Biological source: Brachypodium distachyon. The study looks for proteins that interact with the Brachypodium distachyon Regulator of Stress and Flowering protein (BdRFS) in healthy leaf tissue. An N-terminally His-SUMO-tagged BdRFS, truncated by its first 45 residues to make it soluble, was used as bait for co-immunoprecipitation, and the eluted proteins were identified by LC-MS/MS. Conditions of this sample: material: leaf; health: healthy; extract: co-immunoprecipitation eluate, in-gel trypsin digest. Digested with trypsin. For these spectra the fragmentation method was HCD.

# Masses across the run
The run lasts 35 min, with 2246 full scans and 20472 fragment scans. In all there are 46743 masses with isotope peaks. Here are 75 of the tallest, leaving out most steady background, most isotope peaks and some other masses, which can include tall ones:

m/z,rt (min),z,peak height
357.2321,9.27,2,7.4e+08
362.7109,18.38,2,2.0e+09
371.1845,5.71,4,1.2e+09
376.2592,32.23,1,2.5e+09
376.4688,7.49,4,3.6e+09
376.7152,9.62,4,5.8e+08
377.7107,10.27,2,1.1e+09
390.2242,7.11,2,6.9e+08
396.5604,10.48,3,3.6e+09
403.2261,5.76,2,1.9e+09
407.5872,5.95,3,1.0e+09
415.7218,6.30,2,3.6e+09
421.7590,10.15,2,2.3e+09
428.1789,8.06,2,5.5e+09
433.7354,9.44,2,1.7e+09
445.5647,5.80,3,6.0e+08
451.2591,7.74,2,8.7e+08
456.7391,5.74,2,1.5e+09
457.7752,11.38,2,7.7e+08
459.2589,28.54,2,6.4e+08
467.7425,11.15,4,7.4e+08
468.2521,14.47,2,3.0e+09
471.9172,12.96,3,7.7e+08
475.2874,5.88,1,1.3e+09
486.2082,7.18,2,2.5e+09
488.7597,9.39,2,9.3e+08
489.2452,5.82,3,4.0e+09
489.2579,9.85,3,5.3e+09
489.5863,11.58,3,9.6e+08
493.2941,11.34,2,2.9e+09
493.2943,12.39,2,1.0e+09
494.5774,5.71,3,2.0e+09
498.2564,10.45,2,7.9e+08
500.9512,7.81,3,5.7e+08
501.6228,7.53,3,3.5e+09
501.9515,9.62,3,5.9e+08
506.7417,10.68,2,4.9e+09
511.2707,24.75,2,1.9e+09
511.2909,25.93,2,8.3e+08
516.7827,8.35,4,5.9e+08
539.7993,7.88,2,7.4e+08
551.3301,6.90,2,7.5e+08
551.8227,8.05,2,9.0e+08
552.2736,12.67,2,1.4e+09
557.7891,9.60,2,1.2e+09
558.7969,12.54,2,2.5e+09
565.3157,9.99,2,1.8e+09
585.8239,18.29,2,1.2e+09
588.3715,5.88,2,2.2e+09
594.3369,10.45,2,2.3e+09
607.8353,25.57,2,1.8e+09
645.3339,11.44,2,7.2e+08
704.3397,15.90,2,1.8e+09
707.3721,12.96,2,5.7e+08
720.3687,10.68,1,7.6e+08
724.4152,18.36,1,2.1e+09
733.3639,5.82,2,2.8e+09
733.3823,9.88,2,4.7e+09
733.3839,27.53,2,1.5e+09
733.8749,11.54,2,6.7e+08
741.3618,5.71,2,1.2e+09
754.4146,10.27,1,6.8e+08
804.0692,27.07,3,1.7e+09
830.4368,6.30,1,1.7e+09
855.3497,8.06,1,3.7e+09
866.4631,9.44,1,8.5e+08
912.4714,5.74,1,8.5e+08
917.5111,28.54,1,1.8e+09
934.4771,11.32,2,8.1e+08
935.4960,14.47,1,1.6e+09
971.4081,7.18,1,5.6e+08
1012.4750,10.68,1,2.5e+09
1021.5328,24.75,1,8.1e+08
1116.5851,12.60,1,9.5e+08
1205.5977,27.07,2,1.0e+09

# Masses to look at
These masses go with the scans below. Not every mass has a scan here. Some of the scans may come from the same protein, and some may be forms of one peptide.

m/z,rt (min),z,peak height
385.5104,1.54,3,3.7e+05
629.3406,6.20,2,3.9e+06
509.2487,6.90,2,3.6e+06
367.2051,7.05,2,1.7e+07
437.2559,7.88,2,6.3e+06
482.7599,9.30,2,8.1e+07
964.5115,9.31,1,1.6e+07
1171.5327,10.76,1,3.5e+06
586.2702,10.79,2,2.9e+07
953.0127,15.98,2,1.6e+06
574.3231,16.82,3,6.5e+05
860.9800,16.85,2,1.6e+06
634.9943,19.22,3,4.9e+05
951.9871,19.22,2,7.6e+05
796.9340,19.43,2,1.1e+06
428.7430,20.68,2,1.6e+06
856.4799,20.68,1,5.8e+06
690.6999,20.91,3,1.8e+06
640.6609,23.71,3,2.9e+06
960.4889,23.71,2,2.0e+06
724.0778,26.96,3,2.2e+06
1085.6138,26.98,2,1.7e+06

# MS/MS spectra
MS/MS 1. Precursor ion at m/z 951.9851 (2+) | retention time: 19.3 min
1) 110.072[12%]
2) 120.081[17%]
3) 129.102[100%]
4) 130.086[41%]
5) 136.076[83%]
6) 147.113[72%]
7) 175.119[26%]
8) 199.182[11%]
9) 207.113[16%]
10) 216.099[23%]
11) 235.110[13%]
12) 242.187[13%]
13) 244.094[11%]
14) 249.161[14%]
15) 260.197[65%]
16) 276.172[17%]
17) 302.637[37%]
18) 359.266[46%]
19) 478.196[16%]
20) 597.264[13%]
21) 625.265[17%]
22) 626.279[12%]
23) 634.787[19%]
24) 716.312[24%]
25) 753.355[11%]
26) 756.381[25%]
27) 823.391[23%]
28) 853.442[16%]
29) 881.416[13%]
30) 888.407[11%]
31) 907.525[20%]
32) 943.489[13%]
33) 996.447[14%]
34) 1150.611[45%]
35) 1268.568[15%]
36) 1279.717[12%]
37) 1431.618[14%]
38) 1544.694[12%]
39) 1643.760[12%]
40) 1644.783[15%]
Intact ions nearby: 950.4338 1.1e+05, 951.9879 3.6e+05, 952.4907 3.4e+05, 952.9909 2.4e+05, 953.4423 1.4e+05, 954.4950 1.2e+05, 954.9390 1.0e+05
Ions assigned: F immonium = 120.081; y1-18 = 129.102; y1-17 = 130.086; Y immonium = 136.076; y1 = 147.113; a2 = 207.113; TN internal = 216.099; b2 = 235.110; y2-18 = 242.187; GGE internal = 244.094; y2 = 260.197; FK internal = 276.172; y3 = 359.266; b5 = 478.196; a6 = 597.264; b6 = 625.265; b13-17^2+ = 626.279; b13^2+ = 634.787; b14^2+ = 716.312; b7 = 753.355; b9 = 881.416; y8 = 907.525; precursor-17^2+ = 943.489; b10 = 996.447; y11 = 1150.611; b13 = 1268.568; b14 = 1431.618; b15 = 1544.694; b16 = 1643.760
Proposed peptide: YAGGEFKGADGTNYIVLK - near certain
Protein: 20 kDa chaperonin, chloroplastic (LOC100837856, I1H026)

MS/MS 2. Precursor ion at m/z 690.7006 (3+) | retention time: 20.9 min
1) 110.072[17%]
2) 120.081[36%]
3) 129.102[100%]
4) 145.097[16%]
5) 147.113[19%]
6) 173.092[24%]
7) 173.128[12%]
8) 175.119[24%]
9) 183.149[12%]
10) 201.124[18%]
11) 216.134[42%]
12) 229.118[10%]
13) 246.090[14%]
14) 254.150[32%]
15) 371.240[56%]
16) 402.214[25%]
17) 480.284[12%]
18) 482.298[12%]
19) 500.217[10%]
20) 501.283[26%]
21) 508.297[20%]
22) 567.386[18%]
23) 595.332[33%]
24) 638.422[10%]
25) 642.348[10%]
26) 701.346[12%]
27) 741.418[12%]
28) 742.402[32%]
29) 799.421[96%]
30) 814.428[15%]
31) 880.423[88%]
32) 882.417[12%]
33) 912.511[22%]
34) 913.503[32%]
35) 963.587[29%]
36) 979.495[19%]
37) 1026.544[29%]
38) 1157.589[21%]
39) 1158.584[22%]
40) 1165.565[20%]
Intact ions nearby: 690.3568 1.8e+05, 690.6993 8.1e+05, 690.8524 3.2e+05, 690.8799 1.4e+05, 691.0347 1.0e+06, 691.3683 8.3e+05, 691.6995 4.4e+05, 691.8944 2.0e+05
Ions assigned: H immonium = 110.072; F immonium = 120.081; a2 = 145.097; b2 = 173.092; TV-28 internal = 173.128; y1 = 175.119; TV internal = 201.124; VE internal = 229.118; MN internal = 246.090; b3-18 = 254.150; y3 = 371.240; y4 = 508.297; y5 = 595.332; b7 = 701.346; y6 = 742.402; y7 = 799.421; b8 = 814.428; y8 = 912.511; b9 = 913.503; y9 = 1026.544; y10 = 1157.589; b11 = 1158.584
Proposed peptide: ATVEGKDLVMNLGFSHPVR - near certain
Protein: Large ribosomal subunit protein uL6c (LOC100831674, I1H5D5)

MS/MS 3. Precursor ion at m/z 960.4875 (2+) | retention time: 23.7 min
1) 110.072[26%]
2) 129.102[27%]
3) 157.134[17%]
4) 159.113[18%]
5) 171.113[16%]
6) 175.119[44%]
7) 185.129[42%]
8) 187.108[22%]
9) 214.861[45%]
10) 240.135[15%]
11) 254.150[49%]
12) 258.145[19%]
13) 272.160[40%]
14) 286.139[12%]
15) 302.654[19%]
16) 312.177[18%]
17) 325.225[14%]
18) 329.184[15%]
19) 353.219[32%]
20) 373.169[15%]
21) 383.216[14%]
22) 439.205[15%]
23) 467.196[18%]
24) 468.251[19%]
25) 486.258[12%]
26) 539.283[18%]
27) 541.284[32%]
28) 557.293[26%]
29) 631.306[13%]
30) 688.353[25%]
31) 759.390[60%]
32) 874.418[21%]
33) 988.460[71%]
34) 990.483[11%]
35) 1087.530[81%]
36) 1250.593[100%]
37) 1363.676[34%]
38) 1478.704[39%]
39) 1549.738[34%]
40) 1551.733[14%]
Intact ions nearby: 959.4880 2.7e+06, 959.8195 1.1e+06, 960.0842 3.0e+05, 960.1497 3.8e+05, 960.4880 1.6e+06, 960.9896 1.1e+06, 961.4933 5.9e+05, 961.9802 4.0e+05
Ions assigned: H immonium = 110.072; a2 = 157.134; SV-28 internal = 159.113; VA internal = 171.113; y1 = 175.119; b2 = 185.129; SV internal = 187.108; ASV-18 internal = 240.135; b3-18 = 254.150; ASV internal = 258.145; b3 = 272.160; VAD internal = 286.139; y2 = 312.177; ASVA internal = 329.184; b4-18 = 353.219; SVAD internal = 373.169; y3 = 383.216; b6-18 = 539.283; y5 = 541.284; b6 = 557.293; y6 = 688.353; y7 = 759.390; y8 = 874.418; y9 = 988.460; y10 = 1087.530; y11 = 1250.593; y12 = 1363.676; y13 = 1478.704; y14 = 1549.738
Proposed peptide: LASVADLYVNDAFGTAHR - near certain
Protein: Phosphoglycerate kinase (LOC100822858, I1HXP1)

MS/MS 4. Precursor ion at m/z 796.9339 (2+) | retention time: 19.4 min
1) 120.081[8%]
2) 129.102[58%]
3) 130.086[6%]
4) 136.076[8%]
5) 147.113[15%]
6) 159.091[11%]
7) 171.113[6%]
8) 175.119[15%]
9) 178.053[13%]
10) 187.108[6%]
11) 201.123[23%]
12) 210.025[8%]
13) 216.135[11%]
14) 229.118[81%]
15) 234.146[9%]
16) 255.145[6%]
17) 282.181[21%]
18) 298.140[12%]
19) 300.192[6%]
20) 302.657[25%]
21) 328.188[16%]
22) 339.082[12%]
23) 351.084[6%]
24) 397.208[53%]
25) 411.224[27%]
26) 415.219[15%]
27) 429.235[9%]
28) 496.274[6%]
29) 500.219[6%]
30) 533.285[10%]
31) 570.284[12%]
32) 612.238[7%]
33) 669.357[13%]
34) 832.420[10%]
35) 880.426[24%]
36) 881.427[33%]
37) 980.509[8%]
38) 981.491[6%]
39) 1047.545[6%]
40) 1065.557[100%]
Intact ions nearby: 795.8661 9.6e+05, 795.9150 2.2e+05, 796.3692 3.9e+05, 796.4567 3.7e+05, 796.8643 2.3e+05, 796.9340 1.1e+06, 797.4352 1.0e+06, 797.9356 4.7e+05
Ions assigned: y1-18 = 129.102; y1-17 = 130.086; Y immonium = 136.076; y1 = 147.113; VS internal = 187.108; a2 = 201.123; y2-18 = 216.135; b2 = 229.118; y2 = 234.146; a3 = 300.192; b3 = 328.188; y3 = 397.208; b4 = 415.219; EVSI internal = 429.235; y4 = 496.274; y10^2+ = 533.285; PTGSQV internal = 570.284; b10-18 = 980.509; b10-17 = 981.491; y10-18 = 1047.545; y10 = 1065.557
Proposed peptide: VEVSIPTGSQVVYSK - near certain
Protein: 20 kDa chaperonin, chloroplastic (LOC100837856, I1H026)

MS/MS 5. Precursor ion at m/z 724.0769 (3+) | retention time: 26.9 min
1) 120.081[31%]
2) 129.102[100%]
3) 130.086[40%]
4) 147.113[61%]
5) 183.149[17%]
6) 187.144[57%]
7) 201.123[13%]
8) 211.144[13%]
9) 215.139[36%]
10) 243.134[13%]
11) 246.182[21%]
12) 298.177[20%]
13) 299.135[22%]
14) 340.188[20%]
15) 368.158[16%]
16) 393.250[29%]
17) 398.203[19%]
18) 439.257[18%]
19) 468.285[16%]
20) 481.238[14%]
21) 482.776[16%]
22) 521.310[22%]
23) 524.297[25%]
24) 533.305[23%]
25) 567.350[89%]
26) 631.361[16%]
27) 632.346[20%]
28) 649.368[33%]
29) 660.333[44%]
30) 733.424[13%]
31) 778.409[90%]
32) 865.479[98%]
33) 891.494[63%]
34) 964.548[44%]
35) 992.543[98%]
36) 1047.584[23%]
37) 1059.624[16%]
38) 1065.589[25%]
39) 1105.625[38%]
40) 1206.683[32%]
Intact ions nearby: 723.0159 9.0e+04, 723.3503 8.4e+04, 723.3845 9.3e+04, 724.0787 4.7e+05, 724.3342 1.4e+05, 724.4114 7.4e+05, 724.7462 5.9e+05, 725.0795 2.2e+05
Ions assigned: F immonium = 120.081; y1-18 = 129.102; y1-17 = 130.086; y1 = 147.113; PI-28 internal = 183.149; TL-28 internal = 187.144; VT internal = 201.123; PI internal = 211.144; TL internal = 215.139; IE internal = 243.134; y2 = 246.182; PSN internal = 299.135; PIE internal = 340.188; y3 = 393.250; VPSN internal = 398.203; PIEV internal = 439.257; b4 = 468.285; b9^2+ = 482.776; y4 = 521.310; b10-18^2+ = 524.297; b10^2+ = 533.305; b5 = 567.350; b12-18^2+ = 631.361; y5-17 = 632.346; y5 = 649.368; b7-18 = 733.424; y6 = 778.409; b8 = 865.479; y7 = 891.494; b9 = 964.548; y8 = 992.543; b10-18 = 1047.584; b10 = 1065.589; y9 = 1105.625; y10 = 1206.683
Proposed peptide: KPIEVPSNVTLTLEQQFVK - near certain
Protein: Large ribosomal subunit protein uL6c (LOC100831674, I1H5D5)

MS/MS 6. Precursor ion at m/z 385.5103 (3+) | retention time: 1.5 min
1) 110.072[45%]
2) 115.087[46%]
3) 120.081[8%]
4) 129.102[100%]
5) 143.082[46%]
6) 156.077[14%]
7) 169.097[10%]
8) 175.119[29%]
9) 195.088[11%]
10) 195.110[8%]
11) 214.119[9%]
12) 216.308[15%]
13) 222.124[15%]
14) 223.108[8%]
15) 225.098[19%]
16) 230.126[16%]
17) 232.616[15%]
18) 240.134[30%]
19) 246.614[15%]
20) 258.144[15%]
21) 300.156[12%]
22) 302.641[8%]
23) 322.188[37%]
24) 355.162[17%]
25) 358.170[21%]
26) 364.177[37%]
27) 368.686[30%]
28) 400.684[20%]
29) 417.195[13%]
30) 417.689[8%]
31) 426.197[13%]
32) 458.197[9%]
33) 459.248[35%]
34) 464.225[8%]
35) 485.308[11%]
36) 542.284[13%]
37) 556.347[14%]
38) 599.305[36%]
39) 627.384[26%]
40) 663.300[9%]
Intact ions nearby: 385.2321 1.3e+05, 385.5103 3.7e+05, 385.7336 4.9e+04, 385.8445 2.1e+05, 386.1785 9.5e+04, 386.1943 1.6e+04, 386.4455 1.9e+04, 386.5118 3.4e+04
Ions assigned: -
Proposed peptide: unidentified

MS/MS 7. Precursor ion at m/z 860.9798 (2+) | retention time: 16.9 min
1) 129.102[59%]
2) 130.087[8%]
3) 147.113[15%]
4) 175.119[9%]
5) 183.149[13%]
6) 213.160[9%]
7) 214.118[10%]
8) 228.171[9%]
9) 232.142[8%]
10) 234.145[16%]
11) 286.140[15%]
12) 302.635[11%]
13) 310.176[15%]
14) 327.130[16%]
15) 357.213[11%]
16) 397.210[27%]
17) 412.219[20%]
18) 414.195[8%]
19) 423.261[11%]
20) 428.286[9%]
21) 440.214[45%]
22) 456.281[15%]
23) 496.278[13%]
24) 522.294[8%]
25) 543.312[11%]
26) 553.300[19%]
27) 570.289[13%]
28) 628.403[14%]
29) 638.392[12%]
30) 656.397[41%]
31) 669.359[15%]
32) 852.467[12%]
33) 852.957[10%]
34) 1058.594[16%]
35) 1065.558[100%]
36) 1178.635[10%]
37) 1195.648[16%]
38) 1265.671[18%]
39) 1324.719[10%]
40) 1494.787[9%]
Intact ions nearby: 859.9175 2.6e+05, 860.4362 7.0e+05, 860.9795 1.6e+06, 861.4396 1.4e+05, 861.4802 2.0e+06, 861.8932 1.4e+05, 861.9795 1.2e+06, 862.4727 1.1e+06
Against scan 4, this peptide measures about 128.09 Da heavier. Recurring here: that scan's y1, y2, y3, y4 and y10. Moved by the same mass: scan 4's b2 to 357.213 (b3 here), b3 to 456.281 (b4 here), b4 to 543.312 (b5 here).
Ions assigned: y1-18 = 129.102; y1-17 = 130.087; y1 = 147.113; b2 = 228.171; y2 = 234.145; b3 = 357.213; y3 = 397.210; a4 = 428.286; b4 = 456.281; y4 = 496.278; b5 = 543.312; PTGSQV internal = 570.289; a6 = 628.403; b6-18 = 638.392; b6 = 656.397; precursor-17^2+ = 852.467; y10 = 1065.558; y11 = 1178.635; y12 = 1265.671
Proposed peptide: KVEVSIPTGSQVVYSK - near certain
Protein: 20 kDa chaperonin, chloroplastic (LOC100837856, I1H026)

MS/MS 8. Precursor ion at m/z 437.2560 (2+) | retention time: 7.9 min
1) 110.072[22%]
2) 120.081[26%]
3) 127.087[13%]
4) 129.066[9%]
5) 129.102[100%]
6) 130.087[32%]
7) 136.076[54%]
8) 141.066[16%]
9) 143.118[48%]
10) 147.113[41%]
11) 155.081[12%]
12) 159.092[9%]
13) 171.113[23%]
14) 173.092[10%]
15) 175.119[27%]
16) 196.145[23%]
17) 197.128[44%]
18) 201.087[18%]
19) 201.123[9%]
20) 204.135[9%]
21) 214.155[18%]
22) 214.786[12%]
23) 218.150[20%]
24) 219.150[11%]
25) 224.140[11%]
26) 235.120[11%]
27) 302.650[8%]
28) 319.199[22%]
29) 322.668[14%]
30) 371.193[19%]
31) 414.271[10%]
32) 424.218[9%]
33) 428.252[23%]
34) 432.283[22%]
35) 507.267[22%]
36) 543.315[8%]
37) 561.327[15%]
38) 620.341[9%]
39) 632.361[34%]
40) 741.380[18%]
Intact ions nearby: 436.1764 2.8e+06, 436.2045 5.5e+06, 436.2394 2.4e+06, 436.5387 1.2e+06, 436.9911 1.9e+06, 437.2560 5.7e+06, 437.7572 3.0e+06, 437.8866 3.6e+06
Ions assigned: y1-18 = 129.102; y1-17 = 130.087; y1 = 147.113; y2-17 = 201.123; a2 = 214.155; y2 = 218.150; b2-18 = 224.140; y3 = 319.199; y4-18 = 414.271; b4-18 = 424.218; precursor-18^2+ = 428.252; y4 = 432.283; y5-18 = 543.315; y5 = 561.327; y6 = 632.361
Proposed peptide: QLAELTAK - near certain
Protein: Phosphoglycerate kinase (LOC100822858, I1HXP1)

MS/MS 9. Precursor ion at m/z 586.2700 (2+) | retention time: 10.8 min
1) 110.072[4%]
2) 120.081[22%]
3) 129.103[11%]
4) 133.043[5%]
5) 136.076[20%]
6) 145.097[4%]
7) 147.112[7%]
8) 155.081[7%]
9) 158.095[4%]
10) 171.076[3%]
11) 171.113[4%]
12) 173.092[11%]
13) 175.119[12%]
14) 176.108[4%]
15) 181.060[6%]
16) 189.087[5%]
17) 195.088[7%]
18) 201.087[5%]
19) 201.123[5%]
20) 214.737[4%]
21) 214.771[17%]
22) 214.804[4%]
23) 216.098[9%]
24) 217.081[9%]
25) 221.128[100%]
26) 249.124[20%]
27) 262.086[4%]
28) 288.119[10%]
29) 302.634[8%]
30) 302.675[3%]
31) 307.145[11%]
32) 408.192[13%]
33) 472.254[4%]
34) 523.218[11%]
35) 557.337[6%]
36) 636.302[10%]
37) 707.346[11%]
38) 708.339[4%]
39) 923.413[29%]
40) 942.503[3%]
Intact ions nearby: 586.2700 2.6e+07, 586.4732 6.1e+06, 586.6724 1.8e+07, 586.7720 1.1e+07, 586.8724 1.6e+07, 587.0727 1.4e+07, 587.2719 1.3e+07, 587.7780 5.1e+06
Ions assigned: F immonium = 120.081; y1-18 = 129.103; C(cam) immonium = 133.043; y1 = 147.112; EA-28 internal = 173.092; SE-28 internal = 189.087; EA internal = 201.087; SE internal = 217.081; a2 = 221.128; b2 = 249.124; TC[Carbamidomethyl] internal = 262.086; SEA internal = 288.119; y2 = 307.145; y3 = 408.192; y4 = 523.218; y5 = 636.302; y6 = 707.346; y8 = 923.413
Proposed peptide: TFSEALDTC[Carbamidomethyl]K - near certain
Protein: Phosphoglycerate kinase (LOC100822858, I1HXP1)

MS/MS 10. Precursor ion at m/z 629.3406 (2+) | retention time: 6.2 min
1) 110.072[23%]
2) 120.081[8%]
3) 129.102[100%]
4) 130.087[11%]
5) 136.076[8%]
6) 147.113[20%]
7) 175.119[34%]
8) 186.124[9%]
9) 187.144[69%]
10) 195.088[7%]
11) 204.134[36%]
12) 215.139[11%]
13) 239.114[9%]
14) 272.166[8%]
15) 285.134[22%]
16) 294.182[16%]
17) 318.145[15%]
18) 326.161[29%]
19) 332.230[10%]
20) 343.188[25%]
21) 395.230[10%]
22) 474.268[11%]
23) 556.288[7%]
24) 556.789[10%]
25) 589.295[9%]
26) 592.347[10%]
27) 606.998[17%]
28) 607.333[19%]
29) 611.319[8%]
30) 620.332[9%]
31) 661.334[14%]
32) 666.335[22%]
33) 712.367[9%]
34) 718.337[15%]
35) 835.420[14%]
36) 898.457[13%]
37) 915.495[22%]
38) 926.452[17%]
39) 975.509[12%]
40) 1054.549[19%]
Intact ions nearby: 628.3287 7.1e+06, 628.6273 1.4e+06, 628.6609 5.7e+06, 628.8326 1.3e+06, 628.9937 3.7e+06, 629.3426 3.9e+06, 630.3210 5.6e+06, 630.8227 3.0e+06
Ions assigned: y1-18 = 129.102; y1-17 = 130.087; Y immonium = 136.076; y1 = 147.113; y2-18 = 186.124; y2 = 204.134; b2-17 = 326.161; y3 = 332.230; b2 = 343.188; b9^2+ = 556.288; b9^2+ isotope = 556.789; y5 = 592.347; precursor-18^2+ = 620.332; b5 = 666.335; PPEPYK internal = 712.367; a7 = 898.457; y8 = 915.495; b7 = 926.452; b8 = 1054.549
Proposed peptide: WRPPEPYKGK - near certain
Protein: Large ribosomal subunit protein uL6c (LOC100831674, I1H5D5)

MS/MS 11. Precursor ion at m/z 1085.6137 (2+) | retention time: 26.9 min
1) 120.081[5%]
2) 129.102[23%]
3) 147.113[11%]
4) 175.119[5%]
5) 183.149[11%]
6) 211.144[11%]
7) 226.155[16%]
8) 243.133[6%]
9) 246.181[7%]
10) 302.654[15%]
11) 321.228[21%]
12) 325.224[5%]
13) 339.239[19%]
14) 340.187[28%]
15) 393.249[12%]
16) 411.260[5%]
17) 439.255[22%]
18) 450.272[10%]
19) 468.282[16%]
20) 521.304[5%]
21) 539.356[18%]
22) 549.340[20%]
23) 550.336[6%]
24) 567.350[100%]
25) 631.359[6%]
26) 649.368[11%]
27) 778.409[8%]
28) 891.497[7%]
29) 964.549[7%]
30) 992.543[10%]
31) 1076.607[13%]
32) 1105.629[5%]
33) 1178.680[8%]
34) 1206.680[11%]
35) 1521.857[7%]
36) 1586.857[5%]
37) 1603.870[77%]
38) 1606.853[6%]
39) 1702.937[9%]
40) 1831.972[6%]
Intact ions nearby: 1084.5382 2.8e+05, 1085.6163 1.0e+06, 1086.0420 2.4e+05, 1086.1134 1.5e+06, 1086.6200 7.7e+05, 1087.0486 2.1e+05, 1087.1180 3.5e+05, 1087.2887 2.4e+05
The same neutral mass as scan 5, at another charge and at about the same time. The peaks in common include scan 5's y3, y4, y5, y6, y7, y8, y9 and y10.
Ions assigned: F immonium = 120.081; y1-18 = 129.102; y1 = 147.113; PI-28 internal = 183.149; PI internal = 211.144; b2 = 226.155; IE internal = 243.133; y2 = 246.181; b3-18 = 321.228; b3 = 339.239; PIE internal = 340.187; y3 = 393.249; PIEV internal = 439.255; b4-18 = 450.272; b4 = 468.282; y4 = 521.304; a5 = 539.356; b5-18 = 549.340; b5 = 567.350; b12-18^2+ = 631.359; y5 = 649.368; y6 = 778.409; y7 = 891.497; b9 = 964.549; y8 = 992.543; precursor-18^2+ = 1076.607; y9 = 1105.629; b11 = 1178.680; y10 = 1206.680; b14 = 1521.857; y14-17 = 1586.857; y14 = 1603.870; y15 = 1702.937; y16 = 1831.972
Proposed peptide: KPIEVPSNVTLTLEQQFVK - near certain
Protein: Large ribosomal subunit protein uL6c (LOC100831674, I1H5D5)

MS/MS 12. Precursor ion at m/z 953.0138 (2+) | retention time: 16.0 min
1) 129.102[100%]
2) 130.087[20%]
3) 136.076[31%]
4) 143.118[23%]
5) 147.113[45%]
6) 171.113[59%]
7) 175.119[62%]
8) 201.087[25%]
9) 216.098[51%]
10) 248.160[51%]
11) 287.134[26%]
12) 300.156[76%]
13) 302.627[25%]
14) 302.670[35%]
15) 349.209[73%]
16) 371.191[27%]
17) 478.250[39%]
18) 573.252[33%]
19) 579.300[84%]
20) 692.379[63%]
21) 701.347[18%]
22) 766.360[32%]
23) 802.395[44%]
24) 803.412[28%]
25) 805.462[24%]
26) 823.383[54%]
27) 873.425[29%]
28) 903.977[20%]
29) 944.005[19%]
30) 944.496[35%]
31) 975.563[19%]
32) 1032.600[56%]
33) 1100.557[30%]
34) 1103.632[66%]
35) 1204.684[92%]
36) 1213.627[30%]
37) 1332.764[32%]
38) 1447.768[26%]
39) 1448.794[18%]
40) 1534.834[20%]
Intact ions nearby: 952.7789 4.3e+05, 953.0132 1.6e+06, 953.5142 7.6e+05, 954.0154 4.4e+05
Ions assigned: y1-18 = 129.102; y1-17 = 130.087; a2 = 143.118; y1 = 147.113; b2 = 171.113; AE internal = 201.087; y2 = 248.160; TAGG internal = 287.134; b3 = 300.156; y3 = 349.209; b4 = 371.191; y4 = 478.250; b6 = 573.252; y5 = 579.300; y6 = 692.379; b7 = 701.347; b8 = 802.395; y7 = 805.462; b9 = 873.425; precursor-18^2+ = 944.005; precursor-17^2+ = 944.496; y9 = 975.563; y10 = 1032.600; b12 = 1100.557; y11 = 1103.632; y12 = 1204.684; b13 = 1213.627; y13 = 1332.764; y15 = 1534.834
Proposed peptide: VAEASDKTAGGLILTETTK - near certain
Protein: 20 kDa chaperonin, chloroplastic (LOC100837856, I1H026)

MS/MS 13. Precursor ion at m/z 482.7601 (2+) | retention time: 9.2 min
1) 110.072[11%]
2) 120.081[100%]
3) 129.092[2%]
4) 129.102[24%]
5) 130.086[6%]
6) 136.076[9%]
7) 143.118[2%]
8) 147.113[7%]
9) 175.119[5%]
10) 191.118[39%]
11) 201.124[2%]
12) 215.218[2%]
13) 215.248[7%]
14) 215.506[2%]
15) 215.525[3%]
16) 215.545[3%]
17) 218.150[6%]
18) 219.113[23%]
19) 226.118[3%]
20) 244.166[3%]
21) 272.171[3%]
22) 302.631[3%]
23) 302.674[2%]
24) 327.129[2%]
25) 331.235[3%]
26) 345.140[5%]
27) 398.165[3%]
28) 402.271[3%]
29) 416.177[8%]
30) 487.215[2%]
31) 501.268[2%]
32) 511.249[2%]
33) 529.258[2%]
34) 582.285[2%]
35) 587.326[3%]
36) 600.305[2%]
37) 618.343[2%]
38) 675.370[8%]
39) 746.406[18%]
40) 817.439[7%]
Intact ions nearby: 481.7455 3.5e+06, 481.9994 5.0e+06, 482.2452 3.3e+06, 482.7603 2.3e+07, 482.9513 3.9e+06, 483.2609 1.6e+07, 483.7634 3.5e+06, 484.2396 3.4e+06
Ions assigned: F immonium = 120.081; y1-18 = 129.102; y1-17 = 130.086; y1 = 147.113; a2 = 191.118; y2-17 = 201.124; y2 = 218.150; b2 = 219.113; y3 = 331.235; AGTD internal = 345.140; y4 = 402.271; y6 = 618.343; y7 = 675.370; y8 = 746.406; y9 = 817.439
Proposed peptide: FAAGTDAIAK - near certain
Protein: Phosphoglycerate kinase (LOC100822858, I1HXP1)

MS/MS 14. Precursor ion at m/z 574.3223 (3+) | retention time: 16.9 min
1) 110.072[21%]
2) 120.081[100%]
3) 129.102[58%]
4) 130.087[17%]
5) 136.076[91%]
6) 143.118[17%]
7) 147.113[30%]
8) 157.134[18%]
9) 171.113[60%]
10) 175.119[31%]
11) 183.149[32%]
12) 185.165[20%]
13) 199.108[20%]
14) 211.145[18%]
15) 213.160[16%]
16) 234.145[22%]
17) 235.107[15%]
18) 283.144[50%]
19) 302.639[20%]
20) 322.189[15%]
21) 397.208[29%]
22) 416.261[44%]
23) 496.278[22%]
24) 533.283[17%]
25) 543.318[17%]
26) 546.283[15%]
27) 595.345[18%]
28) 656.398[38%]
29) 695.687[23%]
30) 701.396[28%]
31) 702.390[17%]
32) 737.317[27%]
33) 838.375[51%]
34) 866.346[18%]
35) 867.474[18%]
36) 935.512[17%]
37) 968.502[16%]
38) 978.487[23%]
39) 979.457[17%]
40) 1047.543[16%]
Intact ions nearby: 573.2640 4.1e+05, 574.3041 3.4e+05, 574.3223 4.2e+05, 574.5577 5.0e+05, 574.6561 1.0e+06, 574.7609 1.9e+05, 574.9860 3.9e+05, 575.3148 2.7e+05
Same neutral mass as scan 7, at another charge and at about the same time. Recurring here: scan 7's b5, b6, y1, y2, y3 and y4.
Ions assigned: y1-18 = 129.102; y1-17 = 130.087; Y immonium = 136.076; y1 = 147.113; y3^2+ = 199.108; b2-17 = 211.145; y2 = 234.145; y3 = 397.208; y4 = 496.278; y10^2+ = 533.283; b5 = 543.318; y5 = 595.345; b6 = 656.398; y9 = 968.502; y10-18 = 1047.543
Proposed peptide: KVEVSIPTGSQVVYSK - near certain
Protein: 20 kDa chaperonin, chloroplastic (LOC100837856, I1H026)

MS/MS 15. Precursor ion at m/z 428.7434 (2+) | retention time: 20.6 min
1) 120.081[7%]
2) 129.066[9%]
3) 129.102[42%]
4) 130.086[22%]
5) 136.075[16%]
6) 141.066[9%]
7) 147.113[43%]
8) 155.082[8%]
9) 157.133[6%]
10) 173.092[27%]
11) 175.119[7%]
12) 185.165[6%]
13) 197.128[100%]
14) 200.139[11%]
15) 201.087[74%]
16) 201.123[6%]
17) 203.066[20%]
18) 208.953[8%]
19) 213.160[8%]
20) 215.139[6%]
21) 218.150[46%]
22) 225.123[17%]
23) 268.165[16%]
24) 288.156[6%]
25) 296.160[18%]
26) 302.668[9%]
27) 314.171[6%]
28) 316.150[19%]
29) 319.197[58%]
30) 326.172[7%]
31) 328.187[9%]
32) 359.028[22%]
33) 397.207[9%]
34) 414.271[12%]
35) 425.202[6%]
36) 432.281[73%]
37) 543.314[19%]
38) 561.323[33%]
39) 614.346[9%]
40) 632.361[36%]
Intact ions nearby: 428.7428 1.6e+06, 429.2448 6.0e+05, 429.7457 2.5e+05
Against scan 8, this peptide measures about 17.03 Da lighter. Recurring here: scan 8's y1, y2, y3, y4, y5 and y6.
Ions assigned: y1-18 = 129.102; y1-17 = 130.086; y1 = 147.113; TA-18 internal = 155.082; TA internal = 173.092; a2 = 197.128; y2-18 = 200.139; AE internal = 201.087; y2-17 = 201.123; LT internal = 215.139; y2 = 218.150; b2 = 225.123; a3 = 268.165; b3 = 296.160; LAE internal = 314.171; y3 = 319.197; a4 = 397.207; y4-18 = 414.271; b4 = 425.202; y4 = 432.281; y5-18 = 543.314; y5 = 561.323; y6-18 = 614.346; y6 = 632.361
Proposed peptide: [Gln->pyro-Glu]-QLAELTAK - near certain
Protein: Phosphoglycerate kinase (LOC100822858, I1HXP1)

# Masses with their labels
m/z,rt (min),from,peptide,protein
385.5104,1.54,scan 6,unknown,-
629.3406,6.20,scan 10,WRPPEPYKGK,Large ribosomal subunit protein uL6c (I1H5D5)
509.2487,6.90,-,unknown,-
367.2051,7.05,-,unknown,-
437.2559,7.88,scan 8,QLAELTAK,Phosphoglycerate kinase (I1HXP1)
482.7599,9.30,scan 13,FAAGTDAIAK,Phosphoglycerate kinase (I1HXP1)
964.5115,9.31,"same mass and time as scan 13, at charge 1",FAAGTDAIAK,Phosphoglycerate kinase (I1HXP1)
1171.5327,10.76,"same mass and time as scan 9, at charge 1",TFSEALDTC[Carbamidomethyl]K,Phosphoglycerate kinase (I1HXP1)
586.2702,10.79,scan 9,TFSEALDTC[Carbamidomethyl]K,Phosphoglycerate kinase (I1HXP1)
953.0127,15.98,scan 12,VAEASDKTAGGLILTETTK,"20 kDa chaperonin, chloroplastic (I1H026)"
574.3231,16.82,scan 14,KVEVSIPTGSQVVYSK,"20 kDa chaperonin, chloroplastic (I1H026)"
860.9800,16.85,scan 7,KVEVSIPTGSQVVYSK,"20 kDa chaperonin, chloroplastic (I1H026)"
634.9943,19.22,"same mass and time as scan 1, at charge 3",YAGGEFKGADGTNYIVLK,"20 kDa chaperonin, chloroplastic (I1H026)"
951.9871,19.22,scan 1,YAGGEFKGADGTNYIVLK,"20 kDa chaperonin, chloroplastic (I1H026)"
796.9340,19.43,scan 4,VEVSIPTGSQVVYSK,"20 kDa chaperonin, chloroplastic (I1H026)"
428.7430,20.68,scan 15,[Gln->pyro-Glu]-QLAELTAK,Phosphoglycerate kinase (I1HXP1)
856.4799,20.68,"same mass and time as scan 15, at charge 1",[Gln->pyro-Glu]-QLAELTAK,Phosphoglycerate kinase (I1HXP1)
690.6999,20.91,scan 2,ATVEGKDLVMNLGFSHPVR,Large ribosomal subunit protein uL6c (I1H5D5)
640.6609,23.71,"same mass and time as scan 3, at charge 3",LASVADLYVNDAFGTAHR,Phosphoglycerate kinase (I1HXP1)
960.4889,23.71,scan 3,LASVADLYVNDAFGTAHR,Phosphoglycerate kinase (I1HXP1)
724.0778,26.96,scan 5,KPIEVPSNVTLTLEQQFVK,Large ribosomal subunit protein uL6c (I1H5D5)
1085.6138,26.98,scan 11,KPIEVPSNVTLTLEQQFVK,Large ribosomal subunit protein uL6c (I1H5D5)

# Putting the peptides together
- Scans 1, 4, 7, 12 and 14: 4 peptides of 20 kDa chaperonin, chloroplastic (LOC100837856, I1H026). These scans cover residues 106-121, 165-183 and 221-238 of its 247 residues.
- Scans 2, 5, 10 and 11: 3 peptides of Large ribosomal subunit protein uL6c (LOC100831674, I1H5D5). These scans cover residues 52-70, 142-160 and 197-206 of its 226 residues.
- Scans 3, 8, 9, 13 and 15: 4 peptides of Phosphoglycerate kinase (LOC100822858, I1HXP1). These scans cover residues 138-155, 307-316 and 332-349 of its 401 residues.